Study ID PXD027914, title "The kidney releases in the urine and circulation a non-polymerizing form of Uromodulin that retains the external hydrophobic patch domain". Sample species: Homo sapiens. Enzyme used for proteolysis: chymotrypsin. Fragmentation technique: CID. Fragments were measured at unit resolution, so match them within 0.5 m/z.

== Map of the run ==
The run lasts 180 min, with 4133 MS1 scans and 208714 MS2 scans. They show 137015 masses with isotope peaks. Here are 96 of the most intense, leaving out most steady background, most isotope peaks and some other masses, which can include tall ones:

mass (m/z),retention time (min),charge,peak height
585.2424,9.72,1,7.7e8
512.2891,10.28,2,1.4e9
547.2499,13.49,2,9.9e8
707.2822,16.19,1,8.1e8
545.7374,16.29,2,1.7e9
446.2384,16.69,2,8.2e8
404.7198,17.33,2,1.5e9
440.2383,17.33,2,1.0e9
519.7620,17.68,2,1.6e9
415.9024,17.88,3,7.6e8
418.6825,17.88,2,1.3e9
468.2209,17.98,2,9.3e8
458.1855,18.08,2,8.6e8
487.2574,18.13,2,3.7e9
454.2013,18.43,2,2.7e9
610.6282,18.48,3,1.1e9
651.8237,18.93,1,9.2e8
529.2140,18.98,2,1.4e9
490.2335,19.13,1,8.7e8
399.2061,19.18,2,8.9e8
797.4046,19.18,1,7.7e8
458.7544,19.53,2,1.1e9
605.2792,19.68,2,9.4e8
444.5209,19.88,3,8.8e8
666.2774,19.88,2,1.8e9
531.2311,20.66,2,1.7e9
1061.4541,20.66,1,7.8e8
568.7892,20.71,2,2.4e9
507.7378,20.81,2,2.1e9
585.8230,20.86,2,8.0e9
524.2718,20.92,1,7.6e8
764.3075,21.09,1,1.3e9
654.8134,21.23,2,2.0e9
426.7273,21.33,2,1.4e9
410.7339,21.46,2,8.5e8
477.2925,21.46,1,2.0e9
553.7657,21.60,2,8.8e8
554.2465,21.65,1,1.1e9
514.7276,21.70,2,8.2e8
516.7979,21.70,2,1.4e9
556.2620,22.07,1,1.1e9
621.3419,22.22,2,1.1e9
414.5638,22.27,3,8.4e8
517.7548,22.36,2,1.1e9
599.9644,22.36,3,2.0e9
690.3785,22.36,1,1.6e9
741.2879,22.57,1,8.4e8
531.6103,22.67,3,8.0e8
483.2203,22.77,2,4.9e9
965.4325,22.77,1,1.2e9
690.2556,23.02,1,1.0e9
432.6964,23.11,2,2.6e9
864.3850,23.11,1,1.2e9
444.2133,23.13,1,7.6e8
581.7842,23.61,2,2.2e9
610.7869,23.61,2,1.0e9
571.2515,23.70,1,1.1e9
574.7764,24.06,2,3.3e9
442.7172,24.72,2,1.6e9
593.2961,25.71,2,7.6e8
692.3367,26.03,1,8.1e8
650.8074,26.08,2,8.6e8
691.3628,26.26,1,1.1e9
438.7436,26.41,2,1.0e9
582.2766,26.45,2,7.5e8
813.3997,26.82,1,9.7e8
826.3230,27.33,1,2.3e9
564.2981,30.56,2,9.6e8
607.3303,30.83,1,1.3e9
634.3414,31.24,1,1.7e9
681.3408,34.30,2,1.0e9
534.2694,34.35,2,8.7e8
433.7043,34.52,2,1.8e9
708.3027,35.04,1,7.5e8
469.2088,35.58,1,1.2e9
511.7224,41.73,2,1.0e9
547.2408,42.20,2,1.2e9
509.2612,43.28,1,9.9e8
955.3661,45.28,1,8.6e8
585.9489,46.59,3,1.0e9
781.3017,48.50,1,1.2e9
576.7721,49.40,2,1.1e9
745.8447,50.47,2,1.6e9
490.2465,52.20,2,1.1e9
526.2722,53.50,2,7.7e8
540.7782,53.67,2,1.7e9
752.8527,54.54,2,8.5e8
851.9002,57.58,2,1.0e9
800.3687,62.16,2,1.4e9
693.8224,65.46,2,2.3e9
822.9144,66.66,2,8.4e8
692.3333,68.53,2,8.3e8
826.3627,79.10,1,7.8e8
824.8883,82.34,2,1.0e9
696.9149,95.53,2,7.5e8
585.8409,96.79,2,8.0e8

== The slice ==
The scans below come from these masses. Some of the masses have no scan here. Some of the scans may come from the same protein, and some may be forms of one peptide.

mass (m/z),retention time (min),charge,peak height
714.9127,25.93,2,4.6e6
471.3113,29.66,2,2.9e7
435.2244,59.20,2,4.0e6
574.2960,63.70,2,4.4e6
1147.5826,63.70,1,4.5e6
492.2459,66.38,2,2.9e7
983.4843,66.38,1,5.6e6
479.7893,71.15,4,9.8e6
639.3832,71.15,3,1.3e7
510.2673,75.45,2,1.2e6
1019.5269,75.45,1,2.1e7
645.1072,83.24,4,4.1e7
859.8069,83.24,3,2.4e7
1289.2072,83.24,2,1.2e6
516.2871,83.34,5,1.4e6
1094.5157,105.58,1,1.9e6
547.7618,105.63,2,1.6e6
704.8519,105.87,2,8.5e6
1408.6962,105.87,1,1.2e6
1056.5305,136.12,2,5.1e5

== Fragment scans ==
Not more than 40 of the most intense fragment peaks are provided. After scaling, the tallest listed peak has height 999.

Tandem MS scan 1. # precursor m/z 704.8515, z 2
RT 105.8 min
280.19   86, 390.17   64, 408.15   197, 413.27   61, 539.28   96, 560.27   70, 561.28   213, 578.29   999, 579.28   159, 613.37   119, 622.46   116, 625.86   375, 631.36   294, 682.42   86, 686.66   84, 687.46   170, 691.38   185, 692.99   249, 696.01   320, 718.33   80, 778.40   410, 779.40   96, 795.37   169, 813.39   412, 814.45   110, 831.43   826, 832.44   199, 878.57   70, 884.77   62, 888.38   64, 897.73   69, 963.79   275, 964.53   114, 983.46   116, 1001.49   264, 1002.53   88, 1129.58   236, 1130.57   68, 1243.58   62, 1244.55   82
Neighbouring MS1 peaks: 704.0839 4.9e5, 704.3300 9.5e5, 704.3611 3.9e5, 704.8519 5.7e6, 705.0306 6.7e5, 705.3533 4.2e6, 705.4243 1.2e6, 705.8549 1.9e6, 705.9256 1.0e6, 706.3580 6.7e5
Fragment annotation:
- 280.19: y2
- 408.15: y3
- 578.29: y5
- 691.38: y6
- 778.40: y7
- 631.36: b6
- 718.33: b7
- 831.43: b8
- 888.38: b9
- 1001.49: b10
- 1129.58: b11
- 1243.58: b12
- 390.17: y3-H2O
- 560.27: y5-H2O
- 561.28: y5-NH3
- 613.37: b6-H2O
- 813.39: b8-H2O
- 983.46: b10-H2O
- 696.01: prec-H2O 2+
- 579.28: y5 isotope
- 779.40: y7 isotope
- 814.45: b8-H2O isotope
- 832.44: b8 isotope
- 1002.53: b10 isotope
- 1130.57: b11 isotope
What it could be:
* VLDSSESIGLQNF - almost certain
Source protein: Collagen alpha-1(VI) chain (COL6A1, P12109)

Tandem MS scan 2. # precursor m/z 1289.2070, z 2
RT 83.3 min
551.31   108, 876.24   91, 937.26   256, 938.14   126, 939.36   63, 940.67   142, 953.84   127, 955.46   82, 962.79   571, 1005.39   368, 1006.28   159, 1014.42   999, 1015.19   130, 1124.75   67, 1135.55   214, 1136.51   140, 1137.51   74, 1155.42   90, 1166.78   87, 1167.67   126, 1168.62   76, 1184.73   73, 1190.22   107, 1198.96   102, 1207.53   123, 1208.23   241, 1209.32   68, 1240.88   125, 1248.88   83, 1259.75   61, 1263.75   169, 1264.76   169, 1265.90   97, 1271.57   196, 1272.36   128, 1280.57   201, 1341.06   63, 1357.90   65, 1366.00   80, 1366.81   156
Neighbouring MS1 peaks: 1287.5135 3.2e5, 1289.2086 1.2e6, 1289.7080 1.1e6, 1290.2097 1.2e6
Fragment annotation:
- 551.31: y5
- 955.46: y8
- 1167.67: y10
- 962.79: y16 2+
- 1166.78: b10
- 1014.42: b17 2+
- 1155.42: b20 2+
- 1198.96: b21 2+
- 1263.75: b11-H2O
- 1264.76: b11-NH3
- 1168.62: y10 isotope
- 1265.90: b11-NH3 isotope
What it could be:
* VVKVIDRLSRDELVKFEPGQSY - highly likely
Source protein: Collagen alpha-1(VI) chain (COL6A1, P12109)

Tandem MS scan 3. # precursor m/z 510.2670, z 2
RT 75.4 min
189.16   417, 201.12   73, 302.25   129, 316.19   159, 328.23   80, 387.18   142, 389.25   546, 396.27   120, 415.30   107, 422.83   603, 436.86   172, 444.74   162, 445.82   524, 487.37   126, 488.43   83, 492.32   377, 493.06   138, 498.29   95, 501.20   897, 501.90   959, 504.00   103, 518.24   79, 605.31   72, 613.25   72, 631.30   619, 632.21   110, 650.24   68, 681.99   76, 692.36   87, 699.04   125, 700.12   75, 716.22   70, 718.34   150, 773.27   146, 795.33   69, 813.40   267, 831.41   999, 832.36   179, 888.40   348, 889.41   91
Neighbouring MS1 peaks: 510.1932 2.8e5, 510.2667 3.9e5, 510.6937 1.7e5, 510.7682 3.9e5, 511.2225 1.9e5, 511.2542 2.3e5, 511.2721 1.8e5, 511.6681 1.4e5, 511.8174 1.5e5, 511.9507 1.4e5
Compared with scan 1, this peptide measures about 389.17 Da lighter. The peaks in common include that scan's b6, b7, b8 and b9. Moved by the same mass: scan 1's y5 to 189.16 (y2 here), y6 to 302.25 (y3 here), y7 to 389.25 (y4 here).
Fragment annotation:
- 189.16: y2
- 302.25: y3
- 389.25: y4
- 518.24: y5
- 605.31: y6
- 692.36: y7
- 328.23: b3
- 415.30: b4
- 631.30: b6
- 718.34: b7
- 831.41: b8
- 888.40: b9
- 613.25: b6-H2O
- 813.40: b8-H2O
- 387.18: a4
- 501.20: prec-H2O 2+
- 632.21: b6 isotope
- 832.36: b8 isotope
- 889.41: b9 isotope
What it could be:
* VLDSSESIGL - almost certain
Source protein: Collagen alpha-1(VI) chain (COL6A1, P12109)

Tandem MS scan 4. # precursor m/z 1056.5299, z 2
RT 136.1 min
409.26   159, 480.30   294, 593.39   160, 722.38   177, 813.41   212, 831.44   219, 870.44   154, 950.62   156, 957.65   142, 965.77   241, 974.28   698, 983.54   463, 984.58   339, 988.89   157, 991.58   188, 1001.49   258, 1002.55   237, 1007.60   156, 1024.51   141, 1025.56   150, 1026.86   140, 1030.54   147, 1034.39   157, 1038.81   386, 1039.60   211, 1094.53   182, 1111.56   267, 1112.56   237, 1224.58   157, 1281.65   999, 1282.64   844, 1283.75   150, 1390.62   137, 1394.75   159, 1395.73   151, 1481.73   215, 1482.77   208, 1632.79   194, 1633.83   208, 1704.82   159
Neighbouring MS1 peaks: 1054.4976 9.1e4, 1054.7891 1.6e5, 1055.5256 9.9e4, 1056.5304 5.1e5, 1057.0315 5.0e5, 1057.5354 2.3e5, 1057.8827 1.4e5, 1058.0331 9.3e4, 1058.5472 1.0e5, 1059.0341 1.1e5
Against scan 1, the neutral mass is about 703.36 Da heavier. Recurring here: scan 1's b8 and b10. Moved by the same mass: scan 1's y2 to 983.54 (y8 here), y3 to 1111.56 (y9 here), y5 to 1281.65 (y11 here), y6 to 1394.75 (y12 here), y7 to 1481.73 (y13 here).
Fragment annotation:
- 409.26: y3
- 480.30: y4
- 593.39: y5
- 722.38: y6
- 983.54: y8
- 1111.56: y9
- 1224.58: y10
- 1281.65: y11
- 1394.75: y12
- 1481.73: y13
- 950.62: y17 2+
- 831.44: b8
- 1001.49: b10
- 1390.62: b13
- 1632.79: b15
- 974.28: b18 2+
- 1094.53: y9-NH3
- 813.41: b8-H2O
- 870.44: b9-H2O
- 984.58: y8 isotope
- 1282.64: y11 isotope
- 1395.73: y12 isotope
- 1482.77: y13 isotope
- 1633.83: b15 isotope
What it could be:
* VLDSSESIGLQNFEIAKDF - almost certain
Source protein: Collagen alpha-1(VI) chain (COL6A1, P12109)

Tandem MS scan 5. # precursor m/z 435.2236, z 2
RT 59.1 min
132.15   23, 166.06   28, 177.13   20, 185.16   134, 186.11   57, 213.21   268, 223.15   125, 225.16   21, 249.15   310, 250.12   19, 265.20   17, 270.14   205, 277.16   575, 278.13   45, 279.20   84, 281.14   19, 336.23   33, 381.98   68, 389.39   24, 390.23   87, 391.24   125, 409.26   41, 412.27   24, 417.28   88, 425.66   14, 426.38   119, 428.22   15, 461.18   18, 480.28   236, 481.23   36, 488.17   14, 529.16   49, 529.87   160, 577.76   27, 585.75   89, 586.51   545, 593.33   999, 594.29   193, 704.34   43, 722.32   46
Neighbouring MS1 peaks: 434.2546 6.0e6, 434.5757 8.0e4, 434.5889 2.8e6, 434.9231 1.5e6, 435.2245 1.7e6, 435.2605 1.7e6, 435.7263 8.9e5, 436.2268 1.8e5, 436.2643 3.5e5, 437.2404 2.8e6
Compared with scan 4, the neutral mass is about 1242.61 Da lighter. The peaks in common include scan 4's y3, y4, y5 and y6. Moved by the same mass: that scan's b15 to 390.23 (b3 here).
Fragment annotation:
- 166.06: y1
- 281.14: y2
- 409.26: y3
- 480.28: y4
- 593.33: y5
- 722.32: y6
- 277.16: b2
- 390.23: b3
- 391.24: y3-H2O
- 249.15: a2
- 426.38: prec-H2O 2+
- 481.23: y4 isotope
- 594.29: y5 isotope
What it could be:
* FEIAKDF - almost certain
Source protein: Collagen alpha-1(VI) chain (COL6A1, P12109)

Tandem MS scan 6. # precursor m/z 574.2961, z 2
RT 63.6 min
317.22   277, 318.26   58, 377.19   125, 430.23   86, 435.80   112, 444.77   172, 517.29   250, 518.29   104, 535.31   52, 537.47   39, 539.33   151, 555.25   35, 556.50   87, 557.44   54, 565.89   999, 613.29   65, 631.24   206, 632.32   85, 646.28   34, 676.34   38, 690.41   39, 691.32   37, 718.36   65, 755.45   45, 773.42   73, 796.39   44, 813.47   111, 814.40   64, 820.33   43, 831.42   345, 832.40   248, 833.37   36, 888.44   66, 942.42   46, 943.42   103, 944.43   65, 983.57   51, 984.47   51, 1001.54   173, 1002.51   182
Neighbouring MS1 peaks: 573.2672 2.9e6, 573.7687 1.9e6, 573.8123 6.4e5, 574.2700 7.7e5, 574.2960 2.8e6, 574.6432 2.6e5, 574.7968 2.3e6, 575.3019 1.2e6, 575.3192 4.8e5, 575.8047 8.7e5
Relative to scan 3, the neutral mass is about 128.06 Da heavier. Recurring here: scan 3's b6, b7, b8 and b9. Shifted by that mass: scan 3's y2 to 317.22 (y3 here), y3 to 430.23 (y4 here), y4 to 517.29 (y5 here), y5 to 646.28 (y6 here), y7 to 820.33 (y8 here).
Fragment annotation:
- 317.22: y3
- 430.23: y4
- 517.29: y5
- 646.28: y6
- 820.33: y8
- 631.24: b6
- 718.36: b7
- 831.42: b8
- 888.44: b9
- 1001.54: b10
- 613.29: b6-H2O
- 813.47: b8-H2O
- 983.57: b10-H2O
- 984.47: b10-NH3
- 690.41: a7
- 518.29: y5 isotope
- 632.32: b6 isotope
What it could be:
* VLDSSESIGLQ - almost certain
Source protein: Collagen alpha-1(VI) chain (COL6A1, P12109)

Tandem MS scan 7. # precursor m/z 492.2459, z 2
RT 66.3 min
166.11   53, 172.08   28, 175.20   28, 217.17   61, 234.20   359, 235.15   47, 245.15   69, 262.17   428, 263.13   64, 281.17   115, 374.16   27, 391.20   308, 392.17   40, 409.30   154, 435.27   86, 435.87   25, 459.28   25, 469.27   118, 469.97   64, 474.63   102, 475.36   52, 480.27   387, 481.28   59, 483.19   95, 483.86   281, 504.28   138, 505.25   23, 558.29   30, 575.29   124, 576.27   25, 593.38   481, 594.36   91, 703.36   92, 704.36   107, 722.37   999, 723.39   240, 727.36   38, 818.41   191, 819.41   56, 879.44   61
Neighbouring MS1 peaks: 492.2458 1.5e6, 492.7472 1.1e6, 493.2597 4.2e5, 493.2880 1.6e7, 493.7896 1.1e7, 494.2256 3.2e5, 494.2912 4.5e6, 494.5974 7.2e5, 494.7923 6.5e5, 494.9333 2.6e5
Compared with scan 5, the neutral mass is about 114.04 Da heavier. The peaks in common include that scan's y1, y2, y3, y4, y5 and y6. Moved by the same mass: scan 5's b2 to 391.20 (b3 here), b3 to 504.28 (b4 here).
Fragment annotation:
- 166.11: y1
- 281.17: y2
- 409.30: y3
- 480.27: y4
- 593.38: y5
- 722.37: y6
- 435.27: y7 2+
- 262.17: b2
- 391.20: b3
- 504.28: b4
- 575.29: b5
- 703.36: b6
- 818.41: b7
- 704.36: y6-H2O
- 245.15: b2-NH3
- 374.16: b3-NH3
- 558.29: b5-NH3
- 234.20: a2
- 483.19: prec-H2O 2+
- 481.28: y4 isotope
- 505.25: b4 isotope
- 594.36: y5 isotope
- 723.39: y6 isotope
- 819.41: b7 isotope
What it could be:
* NFEIAKDF - almost certain
Source protein: Collagen alpha-1(VI) chain (COL6A1, P12109)

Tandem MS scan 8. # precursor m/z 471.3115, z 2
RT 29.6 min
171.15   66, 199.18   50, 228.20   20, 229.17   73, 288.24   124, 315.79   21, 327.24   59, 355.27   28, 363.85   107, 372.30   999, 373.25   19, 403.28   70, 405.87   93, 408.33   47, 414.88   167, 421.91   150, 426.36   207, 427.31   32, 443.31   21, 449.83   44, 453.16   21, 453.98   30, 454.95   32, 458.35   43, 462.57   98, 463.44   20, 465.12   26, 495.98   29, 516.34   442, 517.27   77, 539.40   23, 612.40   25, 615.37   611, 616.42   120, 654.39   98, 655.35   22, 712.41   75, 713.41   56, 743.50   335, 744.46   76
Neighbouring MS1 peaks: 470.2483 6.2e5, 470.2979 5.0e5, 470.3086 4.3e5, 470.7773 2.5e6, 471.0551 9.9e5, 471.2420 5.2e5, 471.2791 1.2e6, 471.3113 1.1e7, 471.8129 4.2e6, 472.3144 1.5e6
Fragment annotation:
- 288.24: y2
- 403.28: y3
- 516.34: y4
- 615.37: y5
- 743.50: y6
- 372.30: y6 2+
- 421.91: y7 2+
- 199.18: b2
- 327.24: b3
- 426.36: b4
- 539.40: b5
- 654.39: b6
- 405.87: b7 2+
- 408.33: b4-H2O
- 171.15: a2
- 462.57: prec-H2O 2+
- 427.31: b4 isotope
- 517.27: y4 isotope
- 616.42: y5 isotope
- 655.35: b6 isotope
- 744.46: y6 isotope
What it could be:
* VVKVIDRL - almost certain
Source protein: Collagen alpha-1(VI) chain (COL6A1, P12109)

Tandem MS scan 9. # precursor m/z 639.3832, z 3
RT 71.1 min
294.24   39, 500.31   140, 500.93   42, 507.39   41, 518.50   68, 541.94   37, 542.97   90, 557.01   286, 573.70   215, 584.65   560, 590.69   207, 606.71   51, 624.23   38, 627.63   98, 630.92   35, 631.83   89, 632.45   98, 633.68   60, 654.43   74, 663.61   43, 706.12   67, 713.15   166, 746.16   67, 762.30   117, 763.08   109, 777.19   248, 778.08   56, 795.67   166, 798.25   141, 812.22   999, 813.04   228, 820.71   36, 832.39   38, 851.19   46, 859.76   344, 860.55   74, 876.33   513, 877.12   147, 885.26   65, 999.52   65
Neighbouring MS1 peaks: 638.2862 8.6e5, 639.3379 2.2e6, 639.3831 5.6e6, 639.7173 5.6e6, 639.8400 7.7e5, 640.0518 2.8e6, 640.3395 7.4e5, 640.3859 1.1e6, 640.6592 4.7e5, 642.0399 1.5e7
Fragment annotation:
- 294.24: y2
- 631.83: y10 2+
- 746.16: y12 2+
- 795.67: y13 2+
- 859.76: y14 2+
- 573.70: y14 3+
- 654.43: b6
- 706.12: b12 2+
- 762.30: b13 2+
- 812.22: b14 2+
- 876.33: b15 2+
What it could be:
* VVKVIDRLSRDELVKF - almost certain
Source protein: Collagen alpha-1(VI) chain (COL6A1, P12109)

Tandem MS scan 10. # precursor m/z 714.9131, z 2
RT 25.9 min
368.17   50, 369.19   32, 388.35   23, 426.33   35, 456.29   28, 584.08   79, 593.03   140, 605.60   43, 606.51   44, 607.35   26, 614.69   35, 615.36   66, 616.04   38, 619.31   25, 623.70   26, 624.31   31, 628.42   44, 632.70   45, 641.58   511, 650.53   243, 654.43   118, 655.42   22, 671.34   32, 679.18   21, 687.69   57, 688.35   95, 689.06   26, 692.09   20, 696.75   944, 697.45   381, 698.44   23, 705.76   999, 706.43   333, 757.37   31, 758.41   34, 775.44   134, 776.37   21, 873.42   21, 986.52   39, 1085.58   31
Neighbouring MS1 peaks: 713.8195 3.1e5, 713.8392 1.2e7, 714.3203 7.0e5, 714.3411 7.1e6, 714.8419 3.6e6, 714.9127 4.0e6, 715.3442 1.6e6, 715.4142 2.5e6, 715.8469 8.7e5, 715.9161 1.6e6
Relative to scan 8, this peptide measures about 487.20 Da heavier. Shared peaks include that scan's b4 and b6. Moved by the same mass, divided by the ion's charge: that scan's y2 to 775.44 (y6 here), y6 2+ to 616.04 (y10 2+ here).
Fragment annotation:
- 619.31: y5
- 775.44: y6
- 388.35: y6 2+
- 616.04: y10 2+
- 426.33: b4
- 654.43: b6
- 641.58: b11 2+
- 757.37: y6-H2O
- 758.41: y6-NH3
- 873.42: y7-NH3
- 986.52: y8-NH3
- 1085.58: y9-NH3
- 705.76: prec-H2O 2+
- 655.42: b6 isotope
- 776.37: y6 isotope
What it could be:
* VVKVIDRLSRDE - almost certain
Source protein: Collagen alpha-1(VI) chain (COL6A1, P12109)

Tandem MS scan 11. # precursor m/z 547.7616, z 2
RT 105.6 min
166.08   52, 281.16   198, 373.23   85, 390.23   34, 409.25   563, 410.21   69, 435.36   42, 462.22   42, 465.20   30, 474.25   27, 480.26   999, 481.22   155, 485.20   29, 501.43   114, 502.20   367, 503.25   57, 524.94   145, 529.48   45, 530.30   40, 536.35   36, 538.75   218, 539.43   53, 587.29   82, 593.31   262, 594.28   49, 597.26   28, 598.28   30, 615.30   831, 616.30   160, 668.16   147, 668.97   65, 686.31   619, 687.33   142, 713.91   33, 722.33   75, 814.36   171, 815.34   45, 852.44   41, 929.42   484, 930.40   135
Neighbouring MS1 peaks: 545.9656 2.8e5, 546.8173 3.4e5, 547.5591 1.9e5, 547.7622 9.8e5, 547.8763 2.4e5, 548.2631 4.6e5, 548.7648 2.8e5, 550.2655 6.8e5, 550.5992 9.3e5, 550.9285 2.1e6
Against scan 7, this peptide measures about 111.03 Da heavier. The peaks in common include that scan's y1, y2, y3, y4, y5, y6 and y7 2+. Shifted by that mass: scan 7's b2 to 373.23 (b3 here), b3 to 502.20 (b4 here), b4 to 615.30 (b5 here), b5 to 686.31 (b6 here), b6 to 814.36 (b7 here).
Fragment annotation:
- 166.08: y1
- 281.16: y2
- 409.25: y3
- 480.26: y4
- 593.31: y5
- 722.33: y6
- 435.36: y7 2+
- 373.23: b3
- 502.20: b4
- 615.30: b5
- 686.31: b6
- 814.36: b7
- 929.42: b8
- 465.20: b8 2+
- 462.22: y4-H2O
- 852.44: y7-NH3
- 485.20: b4-NH3
- 597.26: b5-H2O
- 598.28: b5-NH3
- 668.16: b6-H2O
- 474.25: a4
- 587.29: a5
- 538.75: prec-H2O 2+
- 410.21: y3 isotope
- 481.22: y4 isotope
- 503.25: b4 isotope
- 594.28: y5 isotope
- 616.30: b5 isotope
- 668.97: b6-H2O isotope
- 687.33: b6 isotope
- 815.34: b7 isotope
- 930.40: b8 isotope
What it could be:
* [-17.0265]-QNFEIAKDF - almost certain
Source protein: Collagen alpha-1(VI) chain (COL6A1, P12109)

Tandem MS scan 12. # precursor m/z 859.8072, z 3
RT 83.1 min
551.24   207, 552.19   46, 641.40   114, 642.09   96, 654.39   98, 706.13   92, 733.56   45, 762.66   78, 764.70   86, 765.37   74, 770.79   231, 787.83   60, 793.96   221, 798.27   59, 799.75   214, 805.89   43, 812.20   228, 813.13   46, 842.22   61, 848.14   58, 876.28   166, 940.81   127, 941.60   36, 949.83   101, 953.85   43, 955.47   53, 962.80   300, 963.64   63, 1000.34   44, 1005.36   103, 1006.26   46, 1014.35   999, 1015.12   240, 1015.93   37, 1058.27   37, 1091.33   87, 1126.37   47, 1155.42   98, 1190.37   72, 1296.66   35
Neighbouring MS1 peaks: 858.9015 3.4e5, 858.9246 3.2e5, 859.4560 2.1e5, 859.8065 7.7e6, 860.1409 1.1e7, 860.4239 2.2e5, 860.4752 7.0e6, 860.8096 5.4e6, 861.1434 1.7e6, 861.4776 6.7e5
Same neutral mass as scan 2, in a different charge state and at about the same time. Recurring here: that scan's b17 2+, b20 2+, y5, y8 and y16 2+.
Fragment annotation:
- 551.24: y5
- 955.47: y8
- 1296.66: y11
- 962.80: y16 2+
- 1126.37: y19 2+
- 654.39: b6
- 641.40: b11 2+
- 706.13: b12 2+
- 762.66: b13 2+
- 812.20: b14 2+
- 876.28: b15 2+
- 949.83: b16 2+
- 1014.35: b17 2+
- 1091.33: b19 2+
- 1155.42: b20 2+
- 770.79: b20 3+
- 799.75: b21 3+
- 940.81: b16-H2O 2+
- 1005.36: b17-H2O 2+
- 552.19: y5 isotope
What it could be:
* VVKVIDRLSRDELVKFEPGQSY - almost certain
Source protein: Collagen alpha-1(VI) chain (COL6A1, P12109)

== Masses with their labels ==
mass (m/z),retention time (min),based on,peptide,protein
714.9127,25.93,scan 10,VVKVIDRLSRDE,COL6A1
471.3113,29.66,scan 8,VVKVIDRL,COL6A1
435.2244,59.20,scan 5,FEIAKDF,COL6A1
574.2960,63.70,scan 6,VLDSSESIGLQ,COL6A1
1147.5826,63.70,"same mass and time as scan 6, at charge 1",VLDSSESIGLQ,COL6A1
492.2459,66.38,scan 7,NFEIAKDF,COL6A1
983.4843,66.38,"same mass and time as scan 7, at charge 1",NFEIAKDF,COL6A1
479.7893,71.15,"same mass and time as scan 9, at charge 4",VVKVIDRLSRDELVKF,COL6A1
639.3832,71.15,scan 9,VVKVIDRLSRDELVKF,COL6A1
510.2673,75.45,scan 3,VLDSSESIGL,COL6A1
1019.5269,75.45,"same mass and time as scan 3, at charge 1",VLDSSESIGL,COL6A1
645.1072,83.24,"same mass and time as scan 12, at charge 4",VVKVIDRLSRDELVKFEPGQSY,COL6A1
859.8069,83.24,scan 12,VVKVIDRLSRDELVKFEPGQSY,COL6A1
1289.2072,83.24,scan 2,VVKVIDRLSRDELVKFEPGQSY,COL6A1
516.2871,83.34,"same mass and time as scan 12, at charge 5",VVKVIDRLSRDELVKFEPGQSY,COL6A1
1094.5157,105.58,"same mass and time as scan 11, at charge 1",[-17.0265]-QNFEIAKDF,COL6A1
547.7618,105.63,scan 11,[-17.0265]-QNFEIAKDF,COL6A1
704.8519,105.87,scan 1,VLDSSESIGLQNF,COL6A1
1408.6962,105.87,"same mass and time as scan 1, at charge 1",VLDSSESIGLQNF,COL6A1
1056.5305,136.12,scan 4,VLDSSESIGLQNFEIAKDF,COL6A1

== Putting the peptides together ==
- Scans 1, 2, 3, 4, 5, 6, 7, 8, 9, 10, 11 and 12: 11 peptides of Collagen alpha-1(VI) chain (COL6A1, P12109). These scans cover residues 619-659 of its 1028 residues.